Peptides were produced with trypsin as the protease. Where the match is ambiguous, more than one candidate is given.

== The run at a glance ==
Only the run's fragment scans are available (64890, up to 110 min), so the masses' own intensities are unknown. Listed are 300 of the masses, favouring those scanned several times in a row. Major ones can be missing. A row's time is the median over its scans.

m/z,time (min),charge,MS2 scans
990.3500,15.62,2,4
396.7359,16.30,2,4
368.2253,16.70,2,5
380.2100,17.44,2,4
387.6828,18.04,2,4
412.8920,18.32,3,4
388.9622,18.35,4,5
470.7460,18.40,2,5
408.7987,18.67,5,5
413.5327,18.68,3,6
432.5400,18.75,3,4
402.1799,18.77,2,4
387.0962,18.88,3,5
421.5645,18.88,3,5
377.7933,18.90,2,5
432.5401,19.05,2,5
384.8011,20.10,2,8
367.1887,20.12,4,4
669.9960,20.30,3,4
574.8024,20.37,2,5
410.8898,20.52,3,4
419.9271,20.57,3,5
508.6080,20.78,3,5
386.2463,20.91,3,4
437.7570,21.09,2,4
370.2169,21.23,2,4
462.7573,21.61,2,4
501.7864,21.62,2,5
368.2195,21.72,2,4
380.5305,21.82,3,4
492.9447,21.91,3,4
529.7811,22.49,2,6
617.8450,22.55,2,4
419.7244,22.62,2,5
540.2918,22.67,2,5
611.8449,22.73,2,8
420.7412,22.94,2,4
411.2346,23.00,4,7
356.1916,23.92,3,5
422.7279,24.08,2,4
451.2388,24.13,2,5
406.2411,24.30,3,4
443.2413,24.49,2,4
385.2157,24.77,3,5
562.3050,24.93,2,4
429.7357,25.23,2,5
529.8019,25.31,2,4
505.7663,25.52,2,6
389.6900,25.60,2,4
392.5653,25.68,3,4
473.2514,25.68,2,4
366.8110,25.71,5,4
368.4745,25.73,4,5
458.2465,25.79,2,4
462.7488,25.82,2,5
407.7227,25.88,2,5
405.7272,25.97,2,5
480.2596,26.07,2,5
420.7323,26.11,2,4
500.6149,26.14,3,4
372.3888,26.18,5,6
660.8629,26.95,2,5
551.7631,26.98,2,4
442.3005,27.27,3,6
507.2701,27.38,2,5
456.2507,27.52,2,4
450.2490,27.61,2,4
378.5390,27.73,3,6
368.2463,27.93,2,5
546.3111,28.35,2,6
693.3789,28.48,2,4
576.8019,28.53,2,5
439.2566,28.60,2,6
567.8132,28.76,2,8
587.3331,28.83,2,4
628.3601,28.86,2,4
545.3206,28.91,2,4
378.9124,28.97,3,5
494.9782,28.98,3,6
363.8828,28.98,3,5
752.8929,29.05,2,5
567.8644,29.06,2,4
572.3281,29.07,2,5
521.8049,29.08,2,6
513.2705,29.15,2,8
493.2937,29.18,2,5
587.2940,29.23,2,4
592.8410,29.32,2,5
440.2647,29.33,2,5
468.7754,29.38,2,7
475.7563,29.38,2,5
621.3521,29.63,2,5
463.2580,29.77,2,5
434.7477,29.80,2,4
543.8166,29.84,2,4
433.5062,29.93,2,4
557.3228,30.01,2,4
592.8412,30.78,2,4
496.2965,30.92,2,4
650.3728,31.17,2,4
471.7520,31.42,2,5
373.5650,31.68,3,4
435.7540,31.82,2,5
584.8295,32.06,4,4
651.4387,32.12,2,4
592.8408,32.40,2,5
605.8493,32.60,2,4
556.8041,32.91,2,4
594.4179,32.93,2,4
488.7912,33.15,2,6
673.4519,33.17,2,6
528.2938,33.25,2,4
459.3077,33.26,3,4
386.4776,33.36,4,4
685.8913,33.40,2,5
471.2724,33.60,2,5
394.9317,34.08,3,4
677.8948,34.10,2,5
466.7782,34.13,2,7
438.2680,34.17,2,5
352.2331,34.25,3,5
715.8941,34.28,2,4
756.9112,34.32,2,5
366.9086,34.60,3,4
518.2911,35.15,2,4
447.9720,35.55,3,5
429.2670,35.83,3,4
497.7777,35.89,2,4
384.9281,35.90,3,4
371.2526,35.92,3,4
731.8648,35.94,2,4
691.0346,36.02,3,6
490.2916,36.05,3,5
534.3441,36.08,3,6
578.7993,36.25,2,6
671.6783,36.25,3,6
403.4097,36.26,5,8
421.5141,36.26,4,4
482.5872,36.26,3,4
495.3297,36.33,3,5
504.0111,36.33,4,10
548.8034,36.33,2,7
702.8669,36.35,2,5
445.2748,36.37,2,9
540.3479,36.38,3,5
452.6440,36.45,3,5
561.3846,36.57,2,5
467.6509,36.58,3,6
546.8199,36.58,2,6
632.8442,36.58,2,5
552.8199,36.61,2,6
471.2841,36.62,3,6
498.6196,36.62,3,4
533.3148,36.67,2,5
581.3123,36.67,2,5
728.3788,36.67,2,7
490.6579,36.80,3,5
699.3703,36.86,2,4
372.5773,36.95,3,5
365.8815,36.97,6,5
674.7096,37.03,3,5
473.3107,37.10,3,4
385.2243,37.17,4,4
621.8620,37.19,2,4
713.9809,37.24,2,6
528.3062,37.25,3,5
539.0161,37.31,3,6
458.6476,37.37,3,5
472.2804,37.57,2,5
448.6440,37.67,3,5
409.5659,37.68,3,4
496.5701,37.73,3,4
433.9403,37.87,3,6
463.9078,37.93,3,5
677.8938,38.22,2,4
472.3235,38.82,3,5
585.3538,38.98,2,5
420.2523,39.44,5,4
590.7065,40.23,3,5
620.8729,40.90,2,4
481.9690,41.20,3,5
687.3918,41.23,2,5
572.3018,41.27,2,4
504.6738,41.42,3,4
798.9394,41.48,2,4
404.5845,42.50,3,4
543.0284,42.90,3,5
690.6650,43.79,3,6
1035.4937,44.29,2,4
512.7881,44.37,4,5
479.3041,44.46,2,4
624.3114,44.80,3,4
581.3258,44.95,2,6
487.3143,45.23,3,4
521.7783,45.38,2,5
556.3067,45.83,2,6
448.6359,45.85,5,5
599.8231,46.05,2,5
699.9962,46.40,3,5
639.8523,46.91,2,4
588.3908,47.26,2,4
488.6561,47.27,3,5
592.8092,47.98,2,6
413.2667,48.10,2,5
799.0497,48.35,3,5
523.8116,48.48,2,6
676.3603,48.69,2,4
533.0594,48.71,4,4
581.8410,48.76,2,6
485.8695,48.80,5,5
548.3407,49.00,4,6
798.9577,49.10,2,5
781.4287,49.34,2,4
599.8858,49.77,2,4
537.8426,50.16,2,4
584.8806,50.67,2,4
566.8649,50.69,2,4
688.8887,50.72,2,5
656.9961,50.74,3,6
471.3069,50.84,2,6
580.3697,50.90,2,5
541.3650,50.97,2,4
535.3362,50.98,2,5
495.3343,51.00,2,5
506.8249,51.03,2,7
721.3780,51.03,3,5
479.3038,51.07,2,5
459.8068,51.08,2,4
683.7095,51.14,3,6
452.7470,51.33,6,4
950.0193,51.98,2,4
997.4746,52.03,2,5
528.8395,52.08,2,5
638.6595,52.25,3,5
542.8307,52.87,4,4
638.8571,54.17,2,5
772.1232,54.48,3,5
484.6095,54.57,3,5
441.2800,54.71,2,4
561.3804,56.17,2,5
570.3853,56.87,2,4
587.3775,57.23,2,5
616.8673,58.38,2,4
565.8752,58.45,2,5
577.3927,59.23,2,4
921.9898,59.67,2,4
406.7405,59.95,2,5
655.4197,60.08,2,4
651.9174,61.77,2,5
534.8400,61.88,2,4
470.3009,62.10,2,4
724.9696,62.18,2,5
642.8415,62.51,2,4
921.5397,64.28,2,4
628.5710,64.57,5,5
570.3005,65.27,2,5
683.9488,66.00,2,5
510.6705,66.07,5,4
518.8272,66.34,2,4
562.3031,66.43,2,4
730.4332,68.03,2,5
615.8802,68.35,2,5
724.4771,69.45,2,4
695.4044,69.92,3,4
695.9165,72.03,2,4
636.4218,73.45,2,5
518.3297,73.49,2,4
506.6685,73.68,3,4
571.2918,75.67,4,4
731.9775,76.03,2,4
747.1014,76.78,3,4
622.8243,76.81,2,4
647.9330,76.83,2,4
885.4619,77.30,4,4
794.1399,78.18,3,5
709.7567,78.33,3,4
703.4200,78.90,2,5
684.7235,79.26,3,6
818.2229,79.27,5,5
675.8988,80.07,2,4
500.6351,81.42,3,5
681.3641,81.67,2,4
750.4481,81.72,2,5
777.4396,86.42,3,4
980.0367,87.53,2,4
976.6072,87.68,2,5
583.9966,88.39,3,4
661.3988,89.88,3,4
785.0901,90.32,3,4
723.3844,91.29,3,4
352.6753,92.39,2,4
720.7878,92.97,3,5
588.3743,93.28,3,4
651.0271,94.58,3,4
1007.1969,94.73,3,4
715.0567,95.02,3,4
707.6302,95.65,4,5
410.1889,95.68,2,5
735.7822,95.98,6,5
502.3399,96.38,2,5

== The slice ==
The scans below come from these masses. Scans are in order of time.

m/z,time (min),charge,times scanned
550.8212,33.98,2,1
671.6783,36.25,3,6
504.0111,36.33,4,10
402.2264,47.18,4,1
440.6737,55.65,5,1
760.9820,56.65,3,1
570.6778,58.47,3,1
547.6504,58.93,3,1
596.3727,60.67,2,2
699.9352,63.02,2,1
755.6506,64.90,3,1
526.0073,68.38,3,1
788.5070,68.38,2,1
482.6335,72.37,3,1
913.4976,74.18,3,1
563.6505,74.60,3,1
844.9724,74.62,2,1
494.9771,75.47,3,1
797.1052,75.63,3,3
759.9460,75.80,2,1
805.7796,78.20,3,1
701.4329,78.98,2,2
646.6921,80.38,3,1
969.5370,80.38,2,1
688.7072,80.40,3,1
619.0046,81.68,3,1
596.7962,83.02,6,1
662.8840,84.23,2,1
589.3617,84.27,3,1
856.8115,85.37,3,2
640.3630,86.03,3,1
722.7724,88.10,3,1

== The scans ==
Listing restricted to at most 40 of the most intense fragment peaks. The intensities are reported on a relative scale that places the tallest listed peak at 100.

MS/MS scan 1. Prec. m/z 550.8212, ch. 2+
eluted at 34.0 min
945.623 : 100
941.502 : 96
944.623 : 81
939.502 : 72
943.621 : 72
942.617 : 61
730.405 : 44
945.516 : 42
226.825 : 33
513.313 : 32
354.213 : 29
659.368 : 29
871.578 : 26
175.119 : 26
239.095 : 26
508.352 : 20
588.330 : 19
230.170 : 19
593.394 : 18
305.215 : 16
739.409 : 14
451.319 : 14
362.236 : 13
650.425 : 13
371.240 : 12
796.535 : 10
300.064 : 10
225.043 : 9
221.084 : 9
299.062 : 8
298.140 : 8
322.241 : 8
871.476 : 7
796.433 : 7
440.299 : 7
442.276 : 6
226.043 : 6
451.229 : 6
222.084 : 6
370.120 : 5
Peptide call: [+304.2071]-GPEAAPVR
Chance of being right: 99%
Fragment matches: 175.119 (y1), 371.240 (y3), 442.276 (y4), 513.313 (y5), 739.409 (y7), 362.236 (b1), 588.330 (b3), 659.368 (b4), 730.405 (b5), 354.213 (y3-17), 298.140 (internal PEA), 305.215 (tag ion)

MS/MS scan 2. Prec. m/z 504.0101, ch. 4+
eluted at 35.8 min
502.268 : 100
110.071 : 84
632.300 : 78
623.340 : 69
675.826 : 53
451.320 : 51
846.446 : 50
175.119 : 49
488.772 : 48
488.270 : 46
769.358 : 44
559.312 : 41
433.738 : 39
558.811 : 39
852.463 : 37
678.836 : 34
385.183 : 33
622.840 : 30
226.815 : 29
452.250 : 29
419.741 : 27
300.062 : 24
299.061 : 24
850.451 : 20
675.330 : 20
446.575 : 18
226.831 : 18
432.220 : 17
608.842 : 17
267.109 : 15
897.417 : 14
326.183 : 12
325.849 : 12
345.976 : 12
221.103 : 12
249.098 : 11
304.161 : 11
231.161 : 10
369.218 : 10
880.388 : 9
Peptide call: [+304.2071]-RFEEHLQHEAQER
Chance of being right: 99%
Fragment matches: 175.119 (y1), 304.161 (y2), 432.220 (y3), 632.300 (y5), 769.358 (y6), 385.183 (y6(2+)), 897.417 (y7), 231.161 (b1(2+)), 369.218 (b3(2+)), 433.738 (b4(2+)), 502.268 (b5(2+)), 558.811 (b6(2+)), 622.840 (b7(2+)), 880.388 (y7-17), 249.098 (internal EH-18), 267.109 (internal EH), 110.071 (immonium H), 559.312 (b6(2+) M+1)

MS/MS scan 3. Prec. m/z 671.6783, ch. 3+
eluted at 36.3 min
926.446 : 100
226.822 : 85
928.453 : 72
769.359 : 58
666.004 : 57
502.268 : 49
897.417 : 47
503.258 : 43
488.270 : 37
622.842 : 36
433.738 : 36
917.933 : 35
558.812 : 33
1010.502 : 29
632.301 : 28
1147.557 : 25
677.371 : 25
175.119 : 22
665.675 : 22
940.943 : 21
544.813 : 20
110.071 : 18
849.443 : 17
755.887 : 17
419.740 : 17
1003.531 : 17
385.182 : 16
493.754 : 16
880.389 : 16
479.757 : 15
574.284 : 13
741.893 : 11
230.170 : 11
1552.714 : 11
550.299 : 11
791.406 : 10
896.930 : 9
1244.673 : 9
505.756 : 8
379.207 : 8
The same neutral mass as scan 2, at another charge and at about the same time. The peaks in common include scan 2's b5(2+), b6(2+), b7(2+), y1, y5, y6, y6(2+) and y7.
Peptide call: [+304.2071]-RFEEHLQHEAQER
Chance of being right: 99%
Fragment matches: 175.119 (y1), 503.258 (y4), 632.301 (y5), 769.359 (y6), 385.182 (y6(2+)), 897.417 (y7), 1010.502 (y8), 505.756 (y8(2+)), 1147.557 (y9), 574.284 (y9(2+)), 1552.714 (y12), 433.738 (b4(2+)), 1003.531 (b5), 502.268 (b5(2+)), 558.812 (b6(2+)), 1244.673 (b7), 622.842 (b7(2+)), 755.887 (b9(2+)), 791.406 (b10(2+)), 880.389 (y7-17), 849.443 (b4-17), 493.754 (b5-17(2+)), 550.299 (b6-17(2+)), 665.675 (precursor-18(3+)), 666.004 (precursor-17(3+)), 379.207 (internal HLQ), 110.071 (immonium H)

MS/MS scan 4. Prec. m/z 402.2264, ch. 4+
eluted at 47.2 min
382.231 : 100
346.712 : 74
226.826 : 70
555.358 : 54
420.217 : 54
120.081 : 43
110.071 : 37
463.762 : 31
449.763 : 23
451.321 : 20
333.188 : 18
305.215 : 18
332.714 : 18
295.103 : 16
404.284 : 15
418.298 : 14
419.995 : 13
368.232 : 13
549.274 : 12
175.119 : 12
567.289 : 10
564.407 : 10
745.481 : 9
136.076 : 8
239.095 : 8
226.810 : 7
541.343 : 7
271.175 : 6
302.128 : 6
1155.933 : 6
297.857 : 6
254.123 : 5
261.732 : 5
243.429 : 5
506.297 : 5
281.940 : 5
Peptide call: [+304.2071]-IHHAYLFSGTR
Chance of being right: 99%
Fragment matches: 175.119 (y1), 333.188 (y3), 420.217 (y4), 567.289 (y5), 418.298 (b1), 555.358 (b2), 346.712 (b3(2+)), 382.231 (b4(2+)), 463.762 (b5(2+)), 549.274 (y5-18), 110.071 (immonium H), 120.081 (immonium F), 136.076 (immonium Y), 305.215 (tag ion)

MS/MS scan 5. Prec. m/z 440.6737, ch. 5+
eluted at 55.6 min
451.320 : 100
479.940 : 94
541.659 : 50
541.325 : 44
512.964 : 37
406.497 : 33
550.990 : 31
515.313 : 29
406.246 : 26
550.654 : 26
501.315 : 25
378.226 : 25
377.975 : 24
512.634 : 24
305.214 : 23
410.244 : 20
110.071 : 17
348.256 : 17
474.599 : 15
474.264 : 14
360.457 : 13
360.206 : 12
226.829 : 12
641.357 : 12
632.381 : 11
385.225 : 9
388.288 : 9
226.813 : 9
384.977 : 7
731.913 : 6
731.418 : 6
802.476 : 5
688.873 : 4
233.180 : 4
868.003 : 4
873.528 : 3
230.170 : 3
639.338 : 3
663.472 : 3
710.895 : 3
Peptide call: [+304.2071]-MNIRPLHDRVIVK[+304.2071]
Chance of being right: 70%
Fragment matches: 451.320 (y1), 663.472 (y3), 410.244 (b4(2+)), 515.313 (b6(2+)), 641.357 (b8(2+)), 479.940 (b9(3+)), 512.964 (b10(3+)), 550.654 (b11(3+)), 710.895 (b9-17(2+)), 110.071 (immonium H), 305.214 (tag ion), 550.990 (b11(3+) M+1)

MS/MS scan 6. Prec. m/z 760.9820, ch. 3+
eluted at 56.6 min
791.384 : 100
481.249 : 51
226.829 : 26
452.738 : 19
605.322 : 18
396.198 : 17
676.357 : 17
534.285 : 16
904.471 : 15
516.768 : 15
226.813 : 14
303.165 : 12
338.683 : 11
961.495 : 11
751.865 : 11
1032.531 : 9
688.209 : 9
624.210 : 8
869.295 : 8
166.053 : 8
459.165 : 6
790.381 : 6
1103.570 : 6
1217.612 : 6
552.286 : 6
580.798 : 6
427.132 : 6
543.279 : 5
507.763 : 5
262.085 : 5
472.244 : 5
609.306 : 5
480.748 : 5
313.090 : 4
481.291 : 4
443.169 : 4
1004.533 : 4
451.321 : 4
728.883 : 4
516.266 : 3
Peptide call: [+304.2071]-NDAADLGAAGGMGGMGGM[+15.9949]GGM[+31.9898]M
Chance of being right: 50%
Next best: [+304.2071]-NDAADLGAAGGMGGMGGM[+15.9949]GGMM[+31.9898] (confidence 15%); [+304.2071]-NDAADLGAAGGMGGM[+15.9949]GGMGGM[+31.9898]M (confidence 10%); [+304.2071]-NDAADLGAAGGM[+15.9949]GGMGGMGGM[+31.9898]M (confidence 10%)
The doubt is over which residue is modified.
Fragment matches (best match): 313.090 (y2), 427.132 (y4), 688.209 (y7), 534.285 (b2), 605.322 (b3), 676.357 (b4), 791.384 (b5), 904.471 (b6), 961.495 (b7), 1032.531 (b8), 1103.570 (b9), 1217.612 (b11), 624.210 (y7-64), 869.295 (y10-64), 1004.533 (a8), 262.085 (internal GGM[+15.9949])

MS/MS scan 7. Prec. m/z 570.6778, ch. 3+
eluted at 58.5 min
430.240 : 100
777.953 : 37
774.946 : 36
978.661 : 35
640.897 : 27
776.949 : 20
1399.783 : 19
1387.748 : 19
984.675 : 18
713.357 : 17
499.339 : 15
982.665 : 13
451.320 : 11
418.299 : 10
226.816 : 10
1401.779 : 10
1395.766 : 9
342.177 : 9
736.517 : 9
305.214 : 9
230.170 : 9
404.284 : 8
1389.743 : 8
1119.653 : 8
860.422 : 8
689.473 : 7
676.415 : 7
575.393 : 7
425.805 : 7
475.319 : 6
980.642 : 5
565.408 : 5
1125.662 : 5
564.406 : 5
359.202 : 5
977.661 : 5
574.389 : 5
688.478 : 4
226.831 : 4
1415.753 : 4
Peptide call: [+304.2071]-LK[+304.2071]FPADAPSR
Chance of being right: 99%
Fragment matches: 359.202 (y3), 430.240 (y4), 713.357 (y7), 860.422 (y8), 418.299 (b1), 425.805 (b2(2+)), 499.339 (b3(2+)), 640.897 (b6(2+)), 676.415 (b7(2+)), 342.177 (y3-17), 980.642 (b3-17), 305.214 (tag ion)

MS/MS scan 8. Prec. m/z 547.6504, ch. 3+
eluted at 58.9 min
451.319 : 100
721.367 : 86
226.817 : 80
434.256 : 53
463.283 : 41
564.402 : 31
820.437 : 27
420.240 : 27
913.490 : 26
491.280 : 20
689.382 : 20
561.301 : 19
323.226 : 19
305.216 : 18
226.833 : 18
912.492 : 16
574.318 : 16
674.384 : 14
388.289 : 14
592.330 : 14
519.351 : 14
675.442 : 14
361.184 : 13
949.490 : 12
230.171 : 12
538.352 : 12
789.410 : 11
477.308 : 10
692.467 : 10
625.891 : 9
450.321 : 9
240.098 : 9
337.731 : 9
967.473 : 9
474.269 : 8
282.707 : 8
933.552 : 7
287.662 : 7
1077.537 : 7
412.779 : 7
Peptide call: [+304.2071]-N[+0.9840]ATEVEQLK[+304.2071]
Chance of being right: 99%
Fragment matches: 451.319 (y1), 564.402 (y2), 282.707 (y2(2+)), 692.467 (y3), 420.240 (b1), 491.280 (b2), 592.330 (b3), 721.367 (b4), 820.437 (b5), 949.490 (b6), 1077.537 (b7), 675.442 (y3-17), 574.318 (b3-18), 463.283 (a2), 305.216 (tag ion)

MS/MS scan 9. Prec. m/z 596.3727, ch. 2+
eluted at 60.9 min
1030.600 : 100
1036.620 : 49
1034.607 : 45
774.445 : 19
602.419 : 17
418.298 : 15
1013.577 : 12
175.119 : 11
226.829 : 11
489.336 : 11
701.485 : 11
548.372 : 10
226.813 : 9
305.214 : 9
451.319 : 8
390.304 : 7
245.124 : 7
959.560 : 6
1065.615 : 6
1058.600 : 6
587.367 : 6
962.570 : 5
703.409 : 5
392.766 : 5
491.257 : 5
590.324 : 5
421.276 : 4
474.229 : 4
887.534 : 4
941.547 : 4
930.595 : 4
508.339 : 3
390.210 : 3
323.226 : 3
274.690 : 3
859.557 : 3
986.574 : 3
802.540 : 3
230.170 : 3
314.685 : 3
Peptide call: [+304.2071]-IALVTGASR
Chance of being right: 99%
Fragment matches: 175.119 (y1), 390.210 (y4), 491.257 (y5), 590.324 (y6), 703.409 (y7), 774.445 (y8), 418.298 (b1), 489.336 (b2), 602.419 (b3), 701.485 (b4), 802.540 (b5), 859.557 (b6), 930.595 (b7), 245.124 (y2-17), 474.229 (y5-17), 390.304 (a1), 587.367 (precursor-18(2+)), 305.214 (tag ion)

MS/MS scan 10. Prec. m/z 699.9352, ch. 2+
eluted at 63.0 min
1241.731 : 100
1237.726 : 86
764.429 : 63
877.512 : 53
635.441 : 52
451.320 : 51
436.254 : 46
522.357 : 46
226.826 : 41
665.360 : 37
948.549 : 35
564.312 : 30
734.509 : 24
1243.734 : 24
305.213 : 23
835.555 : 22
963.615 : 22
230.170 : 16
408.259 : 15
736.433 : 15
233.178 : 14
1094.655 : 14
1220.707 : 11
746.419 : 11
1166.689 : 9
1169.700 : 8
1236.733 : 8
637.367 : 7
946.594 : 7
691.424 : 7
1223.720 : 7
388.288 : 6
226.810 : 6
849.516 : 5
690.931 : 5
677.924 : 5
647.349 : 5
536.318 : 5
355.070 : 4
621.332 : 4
Peptide call: [+304.2071]-MQTVLAK[+304.2071]
Chance of being right: 99%
Fragment matches: 451.320 (y1), 522.357 (y2), 635.441 (y3), 734.509 (y4), 835.555 (y5), 963.615 (y6), 436.254 (b1), 564.312 (b2), 665.360 (b3), 764.429 (b4), 877.512 (b5), 948.549 (b6), 946.594 (y6-17), 647.349 (b3-18), 746.419 (b4-18), 408.259 (a1), 536.318 (a2), 637.367 (a3), 736.433 (a4), 849.516 (a5), 690.931 (precursor-18(2+)), 691.424 (precursor-17(2+)), 305.213 (tag ion)

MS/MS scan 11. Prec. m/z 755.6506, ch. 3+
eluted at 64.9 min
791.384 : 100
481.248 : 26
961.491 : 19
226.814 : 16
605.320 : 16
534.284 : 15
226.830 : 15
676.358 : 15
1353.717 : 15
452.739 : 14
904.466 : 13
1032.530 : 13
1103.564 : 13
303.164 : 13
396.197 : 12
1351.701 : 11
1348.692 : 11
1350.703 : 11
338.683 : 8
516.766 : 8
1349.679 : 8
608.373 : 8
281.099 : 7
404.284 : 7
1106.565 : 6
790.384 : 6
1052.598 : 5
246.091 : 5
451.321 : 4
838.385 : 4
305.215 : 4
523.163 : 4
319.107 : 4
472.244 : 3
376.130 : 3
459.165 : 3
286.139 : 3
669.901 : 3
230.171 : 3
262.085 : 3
Peptide call: [+304.2071]-NDAADLGAAGGM[+15.9949]GGMGGM[+15.9949]GGMM
Chance of being right: 25%
Next best: [+304.2071]-NDAADLGAAGGM[+15.9949]GGM[+15.9949]GGMGGMM (confidence 25%); [+304.2071]-NDAADLGAAGGMGGM[+15.9949]GGM[+15.9949]GGMM (confidence 25%)
The doubt is over which residue is modified.
Fragment matches (best match): 281.099 (y2), 534.284 (b2), 605.320 (b3), 676.358 (b4), 791.384 (b5), 904.466 (b6), 961.491 (b7), 1032.530 (b8), 1103.564 (b9), 246.091 (internal GGM), 262.085 (internal GGM[+15.9949]), 286.139 (internal DLG), 319.107 (internal GGM[+15.9949]G), 305.215 (tag ion)

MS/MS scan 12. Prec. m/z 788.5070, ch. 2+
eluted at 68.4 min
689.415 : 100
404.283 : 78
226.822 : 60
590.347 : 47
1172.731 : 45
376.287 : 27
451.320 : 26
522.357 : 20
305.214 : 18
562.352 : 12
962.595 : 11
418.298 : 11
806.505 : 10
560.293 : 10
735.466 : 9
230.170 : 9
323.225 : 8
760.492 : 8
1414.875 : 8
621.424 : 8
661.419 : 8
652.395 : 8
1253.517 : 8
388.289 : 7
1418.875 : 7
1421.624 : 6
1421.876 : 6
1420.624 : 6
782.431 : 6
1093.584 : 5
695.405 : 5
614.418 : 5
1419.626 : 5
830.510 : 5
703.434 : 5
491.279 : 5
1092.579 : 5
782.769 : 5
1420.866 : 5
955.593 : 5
Peptide call: [+304.2071]-VPIGVANVAK[+304.2071]
Chance of being right: 99%
Fragment matches: 451.320 (y1), 522.357 (y2), 621.424 (y3), 735.466 (y4), 806.505 (y5), 962.595 (y7), 1172.731 (y9), 404.283 (b1), 614.418 (b3), 955.593 (b7), 376.287 (a1), 305.214 (tag ion)

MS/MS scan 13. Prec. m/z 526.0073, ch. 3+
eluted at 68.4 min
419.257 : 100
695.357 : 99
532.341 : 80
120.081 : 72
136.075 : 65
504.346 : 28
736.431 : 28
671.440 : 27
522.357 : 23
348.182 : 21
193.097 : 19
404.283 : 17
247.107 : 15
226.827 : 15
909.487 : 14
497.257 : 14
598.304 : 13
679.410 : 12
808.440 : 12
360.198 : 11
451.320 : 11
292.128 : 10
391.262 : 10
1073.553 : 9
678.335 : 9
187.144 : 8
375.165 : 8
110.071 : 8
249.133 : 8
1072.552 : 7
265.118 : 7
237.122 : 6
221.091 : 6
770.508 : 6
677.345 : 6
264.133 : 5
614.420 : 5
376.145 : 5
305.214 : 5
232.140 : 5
Same neutral mass as scan 12, at another charge and at about the same time. Recurring here: scan 12's b1, b3, y1 and y2.
Peptide call: [+304.2071]-VPIGVANVAK[+304.2071]
Chance of being right: 90%
Fragment matches: 451.320 (y1), 522.357 (y2), 404.283 (b1), 614.420 (b3), 671.440 (b4), 770.508 (b5), 504.346 (y2-18), 305.214 (tag ion)
Likely co-fragmented peptide: [+304.2071]-NIFGYQYTIPTHQGR, 4+, precursor 525.53. Ions: 232.140 (y2), 360.198 (y3), 497.257 (y4), 532.341 (b2), 598.304 (y5), 679.410 (b3), 695.357 (y6), 736.431 (b4), 808.440 (y7), 909.487 (y8), 1072.552 (y9)

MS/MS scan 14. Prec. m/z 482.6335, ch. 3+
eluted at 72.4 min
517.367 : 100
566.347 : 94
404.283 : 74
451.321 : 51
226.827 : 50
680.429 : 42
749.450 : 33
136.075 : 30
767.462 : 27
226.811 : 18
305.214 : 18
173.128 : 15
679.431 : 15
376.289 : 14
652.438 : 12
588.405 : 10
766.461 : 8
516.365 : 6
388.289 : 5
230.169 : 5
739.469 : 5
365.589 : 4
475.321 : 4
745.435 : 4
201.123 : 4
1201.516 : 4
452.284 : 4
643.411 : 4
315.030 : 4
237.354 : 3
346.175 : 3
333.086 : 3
Peptide call: [+304.2071]-VLYSLDK[+304.2071]
Chance of being right: 99%
Fragment matches: 451.321 (y1), 566.347 (y2), 679.431 (y3), 766.461 (y4), 404.283 (b1), 517.367 (b2), 680.429 (b3), 767.462 (b4), 749.450 (b4-18), 376.289 (a1), 652.438 (a3), 739.469 (a4), 173.128 (internal SL-28), 201.123 (internal SL), 136.075 (immonium Y), 305.214 (tag ion)

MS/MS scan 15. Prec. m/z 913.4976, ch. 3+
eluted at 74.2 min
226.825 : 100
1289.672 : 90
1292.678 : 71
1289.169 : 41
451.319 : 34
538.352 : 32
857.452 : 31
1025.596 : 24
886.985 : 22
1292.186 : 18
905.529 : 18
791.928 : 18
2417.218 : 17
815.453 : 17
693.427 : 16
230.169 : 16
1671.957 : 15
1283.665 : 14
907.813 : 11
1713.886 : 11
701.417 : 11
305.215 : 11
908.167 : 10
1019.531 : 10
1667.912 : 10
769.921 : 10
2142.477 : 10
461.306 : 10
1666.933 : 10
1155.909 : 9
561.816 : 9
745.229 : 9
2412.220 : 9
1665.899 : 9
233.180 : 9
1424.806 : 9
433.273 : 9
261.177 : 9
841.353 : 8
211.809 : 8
Peptide call: [+304.2071]-GVYQVDRYPTVMPLNYSK[+304.2071]
Chance of being right: 99%
Fragment matches: 451.319 (y1), 538.352 (y2), 701.417 (y3), 815.453 (y4), 1025.596 (y6), 886.985 (y12(2+)), 461.306 (b2), 561.816 (b7(2+)), 791.928 (b11(2+)), 1713.886 (b12), 857.452 (b12(2+)), 1019.531 (b15(2+)), 907.813 (precursor-17(3+)), 305.215 (tag ion)

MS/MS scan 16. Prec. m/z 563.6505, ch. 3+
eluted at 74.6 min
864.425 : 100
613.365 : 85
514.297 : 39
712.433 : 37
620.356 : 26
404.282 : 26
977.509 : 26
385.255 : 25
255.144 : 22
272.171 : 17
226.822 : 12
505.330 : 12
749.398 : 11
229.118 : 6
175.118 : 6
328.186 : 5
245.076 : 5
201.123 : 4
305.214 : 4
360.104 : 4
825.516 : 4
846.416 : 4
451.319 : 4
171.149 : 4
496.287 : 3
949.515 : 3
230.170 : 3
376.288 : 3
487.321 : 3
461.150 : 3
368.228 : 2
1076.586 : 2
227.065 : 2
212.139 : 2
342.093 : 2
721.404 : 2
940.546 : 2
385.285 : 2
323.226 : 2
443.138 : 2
Peptide call: [+304.2071]-VTDEDLVVEIPR
Chance of being right: 99%
Fragment matches: 175.118 (y1), 272.171 (y2), 385.255 (y3), 514.297 (y4), 613.365 (y5), 712.433 (y6), 825.516 (y7), 940.546 (y8), 404.282 (b1), 505.330 (b2), 620.356 (b3), 749.398 (b4), 864.425 (b5), 977.509 (b6), 1076.586 (b7), 255.144 (y2-17), 368.228 (y3-17), 496.287 (y4-18), 487.321 (b2-18), 846.416 (b5-18), 376.288 (a1), 721.404 (a4), 949.515 (a6), 201.123 (internal DL-28), 227.065 (internal DE-18), 229.118 (internal DL), 245.076 (internal DE), 328.186 (internal DLV), 342.093 (internal DED-18), 360.104 (internal DED), 461.150 (internal TDED), 305.214 (tag ion)

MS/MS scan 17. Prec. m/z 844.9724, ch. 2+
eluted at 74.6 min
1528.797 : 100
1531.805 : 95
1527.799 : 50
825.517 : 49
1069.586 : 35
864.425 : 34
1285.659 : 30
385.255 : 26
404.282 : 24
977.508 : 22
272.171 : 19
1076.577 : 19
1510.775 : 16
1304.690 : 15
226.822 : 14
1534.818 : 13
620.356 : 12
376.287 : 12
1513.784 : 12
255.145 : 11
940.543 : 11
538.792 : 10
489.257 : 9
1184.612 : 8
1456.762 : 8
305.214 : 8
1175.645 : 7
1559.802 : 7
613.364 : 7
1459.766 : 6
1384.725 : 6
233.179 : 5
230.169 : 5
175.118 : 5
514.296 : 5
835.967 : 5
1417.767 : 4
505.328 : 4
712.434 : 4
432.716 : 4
Same neutral mass as scan 16, at another charge and at about the same time. Shared peaks include that scan's y1, y2, y3, y4, y5, y6, y7 and y8.
Peptide call: [+304.2071]-VTDEDLVVEIPR
Chance of being right: 99%
Fragment matches: 175.118 (y1), 272.171 (y2), 385.255 (y3), 514.296 (y4), 613.364 (y5), 712.434 (y6), 825.517 (y7), 940.543 (y8), 1069.586 (y9), 1184.612 (y10), 1285.659 (y11), 404.282 (b1), 505.328 (b2), 620.356 (b3), 864.425 (b5), 977.508 (b6), 1076.577 (b7), 1175.645 (b8), 1304.690 (b9), 1417.767 (b10), 255.145 (y2-17), 376.287 (a1), 835.967 (precursor-18(2+)), 305.214 (tag ion)

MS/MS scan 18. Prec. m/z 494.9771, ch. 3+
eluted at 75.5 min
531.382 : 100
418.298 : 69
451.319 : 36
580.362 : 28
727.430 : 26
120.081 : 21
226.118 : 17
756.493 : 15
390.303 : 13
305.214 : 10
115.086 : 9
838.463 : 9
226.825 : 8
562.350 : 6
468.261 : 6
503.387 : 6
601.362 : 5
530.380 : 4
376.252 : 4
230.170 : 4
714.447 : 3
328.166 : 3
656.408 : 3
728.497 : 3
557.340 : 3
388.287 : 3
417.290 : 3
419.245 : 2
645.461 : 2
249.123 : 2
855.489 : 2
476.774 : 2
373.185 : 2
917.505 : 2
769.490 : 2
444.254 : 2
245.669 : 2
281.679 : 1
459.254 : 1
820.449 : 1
Peptide call: [+304.2071]-IIPQFEK[+304.2071]
Chance of being right: 99%
Fragment matches: 451.319 (y1), 580.362 (y2), 727.430 (y3), 855.489 (y4), 476.774 (y5(2+)), 418.298 (b1), 531.382 (b2), 756.493 (b4), 562.350 (y2-18), 281.679 (y2-18(2+)), 838.463 (y4-17), 419.245 (y4-18(2+)), 468.261 (y5-17(2+)), 390.303 (a1), 503.387 (a2), 728.497 (a4), 226.118 (internal PQ), 373.185 (internal PQF), 120.081 (immonium F), 305.214 (tag ion)

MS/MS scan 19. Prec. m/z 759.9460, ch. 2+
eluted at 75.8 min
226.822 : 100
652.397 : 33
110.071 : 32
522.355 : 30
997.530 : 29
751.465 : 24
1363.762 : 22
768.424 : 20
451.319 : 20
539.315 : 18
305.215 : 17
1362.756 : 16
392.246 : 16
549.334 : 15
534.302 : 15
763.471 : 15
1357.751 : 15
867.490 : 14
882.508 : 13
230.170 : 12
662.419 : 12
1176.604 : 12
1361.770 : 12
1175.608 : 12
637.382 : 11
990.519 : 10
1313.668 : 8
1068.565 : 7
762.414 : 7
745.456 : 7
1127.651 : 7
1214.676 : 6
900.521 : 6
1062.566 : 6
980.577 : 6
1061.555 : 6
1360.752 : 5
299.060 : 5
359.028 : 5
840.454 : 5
Peptide call: [+304.2071]-SFLVMDAK[+304.2071]
Chance of being right: 99%
Fragment matches: 451.319 (y1), 522.355 (y2), 637.382 (y3), 768.424 (y4), 867.490 (y5), 980.577 (y6), 1127.651 (y7), 392.246 (b1), 539.315 (b2), 652.397 (b3), 751.465 (b4), 882.508 (b5), 997.530 (b6), 1068.565 (b7), 305.215 (tag ion)

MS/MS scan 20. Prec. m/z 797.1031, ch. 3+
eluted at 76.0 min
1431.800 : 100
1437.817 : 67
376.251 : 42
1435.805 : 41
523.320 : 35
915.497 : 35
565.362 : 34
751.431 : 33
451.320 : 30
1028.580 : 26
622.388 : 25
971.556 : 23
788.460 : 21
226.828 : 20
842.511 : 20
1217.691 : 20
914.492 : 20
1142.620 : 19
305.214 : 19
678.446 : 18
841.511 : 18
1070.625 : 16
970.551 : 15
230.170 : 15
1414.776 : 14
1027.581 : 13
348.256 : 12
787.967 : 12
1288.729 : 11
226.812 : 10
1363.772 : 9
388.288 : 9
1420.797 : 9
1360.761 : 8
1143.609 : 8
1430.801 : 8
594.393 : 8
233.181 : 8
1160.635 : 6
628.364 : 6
Peptide call: unidentified
Part of the spectrum fits: [+304.2071]-AFVEYLNK[+304.2071], 2+, precursor 796.47. Ions: 451.320 (y1), 523.320 (b2), 565.362 (y2), 622.388 (b3), 678.446 (y3), 751.431 (b4), 841.511 (y4), 914.492 (b5), 970.551 (y5), 1027.581 (b6)

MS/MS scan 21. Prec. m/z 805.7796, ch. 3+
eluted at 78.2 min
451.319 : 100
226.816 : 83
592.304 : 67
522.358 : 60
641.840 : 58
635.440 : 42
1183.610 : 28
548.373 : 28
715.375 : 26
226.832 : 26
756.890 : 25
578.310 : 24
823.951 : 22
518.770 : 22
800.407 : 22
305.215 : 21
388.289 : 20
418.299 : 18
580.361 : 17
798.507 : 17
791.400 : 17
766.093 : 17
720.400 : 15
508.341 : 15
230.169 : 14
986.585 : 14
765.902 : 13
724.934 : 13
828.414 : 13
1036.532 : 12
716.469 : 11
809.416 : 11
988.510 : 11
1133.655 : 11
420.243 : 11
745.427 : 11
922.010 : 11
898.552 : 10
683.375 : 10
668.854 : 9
Peptide call: [+304.2071]-RADGSGTSFVFTSYLAK[+304.2071]
Chance of being right: 99%
Fragment matches: 451.319 (y1), 522.358 (y2), 635.440 (y3), 798.507 (y4), 986.585 (y6), 1133.655 (y7), 1036.532 (b8), 518.770 (b8(2+)), 1183.610 (b9), 592.304 (b9(2+)), 641.840 (b10(2+)), 715.375 (b11(2+)), 765.902 (b12(2+)), 809.416 (b13(2+)), 756.890 (b12-18(2+)), 800.407 (b13-18(2+)), 305.215 (tag ion)

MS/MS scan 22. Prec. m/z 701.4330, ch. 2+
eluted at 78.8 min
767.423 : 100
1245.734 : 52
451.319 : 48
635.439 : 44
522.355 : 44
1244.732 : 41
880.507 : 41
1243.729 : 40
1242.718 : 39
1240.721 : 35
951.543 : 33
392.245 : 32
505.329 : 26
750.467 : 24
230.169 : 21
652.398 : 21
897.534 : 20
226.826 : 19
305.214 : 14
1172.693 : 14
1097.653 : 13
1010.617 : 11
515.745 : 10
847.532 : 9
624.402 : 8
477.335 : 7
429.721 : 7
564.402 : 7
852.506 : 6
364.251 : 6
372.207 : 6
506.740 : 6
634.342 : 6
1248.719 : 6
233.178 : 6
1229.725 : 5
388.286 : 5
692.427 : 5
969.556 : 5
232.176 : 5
Peptide call: [+304.2071]-SLFDIAK[+304.2071]
Chance of being right: 50%
Next best: [+304.2071]-SIFDLAK[+304.2071] (confidence 50%)
The I/L forms fit the peaks equally well.
Fragment matches (best match): 451.319 (y1), 522.355 (y2), 635.439 (y3), 750.467 (y4), 897.534 (y5), 1010.617 (y6), 392.245 (b1), 505.329 (b2), 652.398 (b3), 767.423 (b4), 880.507 (b5), 951.543 (b6), 364.251 (a1), 477.335 (a2), 624.402 (a3), 692.427 (precursor-18(2+)), 305.214 (tag ion)

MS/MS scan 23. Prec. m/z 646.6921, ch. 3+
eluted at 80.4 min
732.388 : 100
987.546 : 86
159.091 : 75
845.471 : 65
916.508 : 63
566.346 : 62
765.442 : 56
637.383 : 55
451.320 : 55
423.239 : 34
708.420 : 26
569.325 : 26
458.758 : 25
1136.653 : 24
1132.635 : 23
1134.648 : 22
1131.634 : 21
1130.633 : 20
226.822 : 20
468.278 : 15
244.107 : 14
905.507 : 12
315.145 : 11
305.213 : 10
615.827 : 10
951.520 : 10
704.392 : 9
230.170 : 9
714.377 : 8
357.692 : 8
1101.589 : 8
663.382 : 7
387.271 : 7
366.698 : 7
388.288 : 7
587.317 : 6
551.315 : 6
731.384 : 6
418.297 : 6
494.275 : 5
Peptide call: [+304.2071]-YTYLAAWGAADK[+304.2071]
Chance of being right: 99%
Fragment matches: 451.320 (y1), 566.346 (y2), 637.383 (y3), 708.420 (y4), 765.442 (y5), 951.520 (y6), 468.278 (b1), 569.325 (b2), 732.388 (b3), 845.471 (b4), 916.508 (b5), 987.546 (b6), 551.315 (b2-18), 714.377 (b3-18), 704.392 (a3), 244.107 (internal WG), 315.145 (internal AWG), 159.091 (immonium W), 305.213 (tag ion)

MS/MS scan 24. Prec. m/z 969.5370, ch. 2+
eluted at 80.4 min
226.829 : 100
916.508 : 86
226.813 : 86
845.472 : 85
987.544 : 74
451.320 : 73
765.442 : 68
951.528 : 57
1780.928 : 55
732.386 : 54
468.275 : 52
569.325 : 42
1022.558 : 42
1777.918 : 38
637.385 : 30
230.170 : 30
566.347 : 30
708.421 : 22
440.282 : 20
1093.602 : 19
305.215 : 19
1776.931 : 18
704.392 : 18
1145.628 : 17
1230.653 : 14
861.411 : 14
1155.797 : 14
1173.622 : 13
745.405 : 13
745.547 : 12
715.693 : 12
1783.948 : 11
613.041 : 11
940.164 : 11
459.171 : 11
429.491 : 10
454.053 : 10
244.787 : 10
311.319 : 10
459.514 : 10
Same neutral mass as scan 23, in a different charge state and at about the same time. Shared peaks include that scan's b5, b6, y1, y2, y3, y4, y5 and y6.
Peptide call: [+304.2071]-YTYLAAWGAADK[+304.2071]
Chance of being right: 99%
Fragment matches: 451.320 (y1), 566.347 (y2), 637.385 (y3), 708.421 (y4), 765.442 (y5), 951.528 (y6), 1022.558 (y7), 1093.602 (y8), 468.275 (b1), 569.325 (b2), 732.386 (b3), 845.472 (b4), 916.508 (b5), 987.544 (b6), 1173.622 (b7), 1230.653 (b8), 440.282 (a1), 704.392 (a3), 1145.628 (a7), 305.215 (tag ion)

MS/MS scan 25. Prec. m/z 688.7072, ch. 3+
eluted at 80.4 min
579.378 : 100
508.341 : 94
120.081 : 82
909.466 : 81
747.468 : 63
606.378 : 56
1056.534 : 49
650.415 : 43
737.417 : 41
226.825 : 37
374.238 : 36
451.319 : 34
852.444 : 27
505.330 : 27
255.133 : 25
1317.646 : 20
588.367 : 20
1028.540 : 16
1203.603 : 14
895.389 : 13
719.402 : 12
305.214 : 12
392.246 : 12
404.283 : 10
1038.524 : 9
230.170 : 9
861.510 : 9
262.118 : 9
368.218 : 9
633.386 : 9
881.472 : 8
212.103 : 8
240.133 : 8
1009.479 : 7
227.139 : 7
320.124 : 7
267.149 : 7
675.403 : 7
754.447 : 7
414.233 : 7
Peptide call: [+304.2071]-SITMN[+0.9840]GFFNPAAGK[+304.2071]
Chance of being right: 99%
Fragment matches: 451.319 (y1), 508.341 (y2), 579.378 (y3), 650.415 (y4), 747.468 (y5), 374.238 (y5(2+)), 861.510 (y6), 392.246 (b1), 505.330 (b2), 606.378 (b3), 737.417 (b4), 852.444 (b5), 909.466 (b6), 1056.534 (b7), 1203.603 (b8), 1317.646 (b9), 633.386 (y4-17), 588.367 (b3-18), 719.402 (b4-18), 1038.524 (b7-18), 881.472 (a6), 1028.540 (a7), 212.103 (internal NP), 240.133 (internal PAA), 262.118 (internal FN), 320.124 (internal N[+0.9840]GF), 120.081 (immonium F), 305.214 (tag ion)

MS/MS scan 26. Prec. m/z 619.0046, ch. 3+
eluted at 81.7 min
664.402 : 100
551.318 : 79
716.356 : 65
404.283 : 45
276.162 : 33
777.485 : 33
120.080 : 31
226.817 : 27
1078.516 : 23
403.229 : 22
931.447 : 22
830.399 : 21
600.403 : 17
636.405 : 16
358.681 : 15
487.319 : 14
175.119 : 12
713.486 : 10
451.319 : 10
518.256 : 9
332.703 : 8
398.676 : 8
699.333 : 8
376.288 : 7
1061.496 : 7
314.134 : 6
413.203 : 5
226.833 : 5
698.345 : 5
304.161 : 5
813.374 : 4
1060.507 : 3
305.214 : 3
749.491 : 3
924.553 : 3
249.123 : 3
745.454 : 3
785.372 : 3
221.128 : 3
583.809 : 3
Peptide call: [+304.2071]-VM[+15.9949]LLFTNPTDVER
Chance of being right: 99%
Fragment matches: 175.119 (y1), 304.161 (y2), 403.229 (y3), 518.256 (y4), 716.356 (y6), 358.681 (y6(2+)), 830.399 (y7), 931.447 (y8), 1078.516 (y9), 404.283 (b1), 551.318 (b2), 664.402 (b3), 777.485 (b4), 924.553 (b5), 698.345 (y6-18), 699.333 (y6-17), 813.374 (y7-17), 1060.507 (y9-18), 1061.496 (y9-17), 487.319 (b2-64), 600.403 (b3-64), 713.486 (b4-64), 376.288 (a1), 636.405 (a3), 749.491 (a4), 221.128 (internal FT-28), 249.123 (internal FT), 314.134 (internal PTD), 413.203 (internal PTDV), 120.080 (immonium F), 305.214 (tag ion)

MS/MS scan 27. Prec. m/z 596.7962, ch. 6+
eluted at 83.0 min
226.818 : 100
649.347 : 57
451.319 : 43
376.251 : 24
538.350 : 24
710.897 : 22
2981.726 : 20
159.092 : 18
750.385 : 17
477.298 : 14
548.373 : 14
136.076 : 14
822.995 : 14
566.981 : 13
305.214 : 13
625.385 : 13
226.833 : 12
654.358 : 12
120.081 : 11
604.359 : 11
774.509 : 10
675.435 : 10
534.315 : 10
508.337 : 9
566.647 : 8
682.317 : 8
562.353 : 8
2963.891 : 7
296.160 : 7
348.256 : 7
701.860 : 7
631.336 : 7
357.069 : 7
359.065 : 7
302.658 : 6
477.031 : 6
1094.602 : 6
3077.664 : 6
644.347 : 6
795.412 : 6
Peptide call: no reliable match

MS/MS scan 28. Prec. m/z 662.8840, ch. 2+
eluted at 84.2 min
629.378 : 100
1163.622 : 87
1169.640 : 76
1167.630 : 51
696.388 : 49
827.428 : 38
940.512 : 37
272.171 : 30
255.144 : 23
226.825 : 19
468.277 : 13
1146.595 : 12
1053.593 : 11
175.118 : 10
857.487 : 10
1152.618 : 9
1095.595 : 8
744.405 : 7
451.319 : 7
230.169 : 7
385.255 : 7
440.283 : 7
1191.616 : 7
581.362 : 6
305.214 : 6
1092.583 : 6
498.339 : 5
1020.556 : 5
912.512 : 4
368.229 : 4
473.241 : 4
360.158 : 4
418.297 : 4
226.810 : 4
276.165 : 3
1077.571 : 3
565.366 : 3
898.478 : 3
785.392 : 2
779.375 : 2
Peptide call: [+304.2071]-YIDMLIPR
Chance of being right: 99%
Fragment matches: 175.118 (y1), 272.171 (y2), 385.255 (y3), 498.339 (y4), 629.378 (y5), 744.405 (y6), 857.487 (y7), 468.277 (b1), 581.362 (b2), 696.388 (b3), 827.428 (b4), 940.512 (b5), 1053.593 (b6), 255.144 (y2-17), 368.229 (y3-17), 440.283 (a1), 912.512 (a5), 360.158 (internal IDM), 473.241 (internal IDML), 305.214 (tag ion)

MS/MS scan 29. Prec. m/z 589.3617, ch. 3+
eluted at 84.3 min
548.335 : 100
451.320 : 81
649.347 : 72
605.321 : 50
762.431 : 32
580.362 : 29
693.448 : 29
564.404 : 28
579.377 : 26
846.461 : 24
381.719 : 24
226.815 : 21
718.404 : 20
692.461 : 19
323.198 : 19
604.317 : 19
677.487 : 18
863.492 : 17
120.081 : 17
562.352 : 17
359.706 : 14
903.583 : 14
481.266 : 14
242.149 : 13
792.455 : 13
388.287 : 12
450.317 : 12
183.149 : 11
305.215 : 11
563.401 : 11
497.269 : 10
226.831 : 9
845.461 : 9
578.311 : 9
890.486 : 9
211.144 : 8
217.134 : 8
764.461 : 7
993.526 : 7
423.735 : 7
Peptide call: [+304.2071]-ADSALQALLQK[+304.2071]
Chance of being right: 99%
Fragment matches: 451.320 (y1), 579.377 (y2), 692.461 (y3), 578.311 (b3), 649.347 (b4), 762.431 (b5), 890.486 (b6), 562.352 (y2-17), 305.215 (tag ion)

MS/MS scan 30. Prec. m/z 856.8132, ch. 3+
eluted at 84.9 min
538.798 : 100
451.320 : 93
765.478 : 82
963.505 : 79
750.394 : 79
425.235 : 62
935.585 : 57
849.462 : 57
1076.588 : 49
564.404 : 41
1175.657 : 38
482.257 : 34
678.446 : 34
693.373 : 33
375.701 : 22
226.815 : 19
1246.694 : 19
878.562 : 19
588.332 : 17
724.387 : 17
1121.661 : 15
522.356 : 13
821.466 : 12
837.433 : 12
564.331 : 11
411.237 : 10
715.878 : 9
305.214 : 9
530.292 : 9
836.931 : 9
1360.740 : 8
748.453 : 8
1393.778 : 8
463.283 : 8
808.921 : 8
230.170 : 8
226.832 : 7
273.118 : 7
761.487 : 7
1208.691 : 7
Peptide call: [+304.2071]-GTTEGVNLVANSWGLSNLK[+304.2071]
Chance of being right: 99%
Fragment matches: 451.320 (y1), 564.404 (y2), 678.446 (y3), 765.478 (y4), 878.562 (y5), 935.585 (y6), 1121.661 (y7), 1208.691 (y8), 1393.778 (y10), 463.283 (b2), 564.331 (b3), 693.373 (b4), 750.394 (b5), 849.462 (b6), 963.505 (b7), 1076.588 (b8), 1175.657 (b9), 1246.694 (b10), 1360.740 (b11), 748.453 (y4-17), 821.466 (a6), 273.118 (internal ANS), 305.214 (tag ion)

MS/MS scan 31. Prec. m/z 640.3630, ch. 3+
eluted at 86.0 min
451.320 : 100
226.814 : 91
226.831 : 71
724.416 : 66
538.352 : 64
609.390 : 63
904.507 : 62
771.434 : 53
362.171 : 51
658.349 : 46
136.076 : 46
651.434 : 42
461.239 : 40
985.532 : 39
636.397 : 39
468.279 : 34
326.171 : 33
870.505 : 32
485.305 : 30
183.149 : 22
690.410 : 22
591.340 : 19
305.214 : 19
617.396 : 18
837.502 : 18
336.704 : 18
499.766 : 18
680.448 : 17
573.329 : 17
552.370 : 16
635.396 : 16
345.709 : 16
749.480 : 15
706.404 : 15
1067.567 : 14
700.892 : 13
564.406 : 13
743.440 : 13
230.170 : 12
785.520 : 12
Peptide call: [+304.2071]-YW[+3.9949]LVDPLDGTK[+304.2071]
Chance of being right: 90%
Fragment matches: 451.320 (y1), 552.370 (y2), 609.390 (y3), 724.416 (y4), 837.502 (y5), 468.279 (b1), 658.349 (b2), 771.434 (b3), 870.505 (b4), 985.532 (b5), 706.404 (y4-18), 743.440 (a3), 326.171 (internal DPL), 136.076 (immonium Y), 305.214 (tag ion)

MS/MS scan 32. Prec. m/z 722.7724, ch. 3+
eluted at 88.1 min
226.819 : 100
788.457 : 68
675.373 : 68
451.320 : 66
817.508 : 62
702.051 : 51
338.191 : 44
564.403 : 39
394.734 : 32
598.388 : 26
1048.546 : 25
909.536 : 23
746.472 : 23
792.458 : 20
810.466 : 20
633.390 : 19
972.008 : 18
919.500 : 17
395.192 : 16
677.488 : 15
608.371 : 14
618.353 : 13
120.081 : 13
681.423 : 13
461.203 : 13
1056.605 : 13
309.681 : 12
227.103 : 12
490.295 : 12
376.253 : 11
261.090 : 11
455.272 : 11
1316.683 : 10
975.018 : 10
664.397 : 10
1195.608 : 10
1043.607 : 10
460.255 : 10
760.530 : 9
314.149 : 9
Peptide call: [+304.2071]-GITGIAPEVSLM[+15.9949]ILK[+304.2071]
Chance of being right: 99%
Fragment matches: 451.320 (y1), 564.403 (y2), 677.488 (y3), 633.390 (b4), 746.472 (b5), 817.508 (b6), 1043.607 (b8), 760.530 (y4-64)

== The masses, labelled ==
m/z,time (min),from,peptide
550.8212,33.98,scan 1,[+304.2071]-GPEAAPVR
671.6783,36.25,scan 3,[+304.2071]-RFEEHLQHEAQER
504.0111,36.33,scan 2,[+304.2071]-RFEEHLQHEAQER
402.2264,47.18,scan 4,[+304.2071]-IHHAYLFSGTR
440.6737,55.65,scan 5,[+304.2071]-MNIRPLHDRVIVK[+304.2071] (uncertain)
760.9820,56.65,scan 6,[+304.2071]-NDAADLGAAGGMGGMGGM[+15.9949]GGM[+31.9898]M (site uncertain)
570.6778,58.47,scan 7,[+304.2071]-LK[+304.2071]FPADAPSR
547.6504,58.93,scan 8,[+304.2071]-N[+0.9840]ATEVEQLK[+304.2071]
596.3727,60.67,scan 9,[+304.2071]-IALVTGASR
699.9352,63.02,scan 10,[+304.2071]-MQTVLAK[+304.2071]
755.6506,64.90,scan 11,[+304.2071]-NDAADLGAAGGM[+15.9949]GGMGGM[+15.9949]GGMM (only a guess)
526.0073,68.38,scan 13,[+304.2071]-VPIGVANVAK[+304.2071]
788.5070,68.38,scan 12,[+304.2071]-VPIGVANVAK[+304.2071]
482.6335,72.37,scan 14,[+304.2071]-VLYSLDK[+304.2071]
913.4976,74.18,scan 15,[+304.2071]-GVYQVDRYPTVMPLNYSK[+304.2071]
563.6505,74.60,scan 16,[+304.2071]-VTDEDLVVEIPR
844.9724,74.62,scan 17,[+304.2071]-VTDEDLVVEIPR
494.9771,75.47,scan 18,[+304.2071]-IIPQFEK[+304.2071]
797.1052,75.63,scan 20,not assigned
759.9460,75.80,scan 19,[+304.2071]-SFLVMDAK[+304.2071]
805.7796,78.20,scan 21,[+304.2071]-RADGSGTSFVFTSYLAK[+304.2071]
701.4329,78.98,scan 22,[+304.2071]-SLFDIAK[+304.2071] (I or L uncertain)
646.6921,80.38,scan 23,[+304.2071]-YTYLAAWGAADK[+304.2071]
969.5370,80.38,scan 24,[+304.2071]-YTYLAAWGAADK[+304.2071]
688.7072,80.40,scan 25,[+304.2071]-SITMN[+0.9840]GFFNPAAGK[+304.2071]
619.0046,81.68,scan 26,[+304.2071]-VM[+15.9949]LLFTNPTDVER
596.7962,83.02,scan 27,not assigned
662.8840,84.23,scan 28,[+304.2071]-YIDMLIPR
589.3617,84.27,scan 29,[+304.2071]-ADSALQALLQK[+304.2071]
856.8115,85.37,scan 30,[+304.2071]-GTTEGVNLVANSWGLSNLK[+304.2071]
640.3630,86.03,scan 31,[+304.2071]-YW[+3.9949]LVDPLDGTK[+304.2071]
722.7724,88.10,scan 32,[+304.2071]-GITGIAPEVSLM[+15.9949]ILK[+304.2071]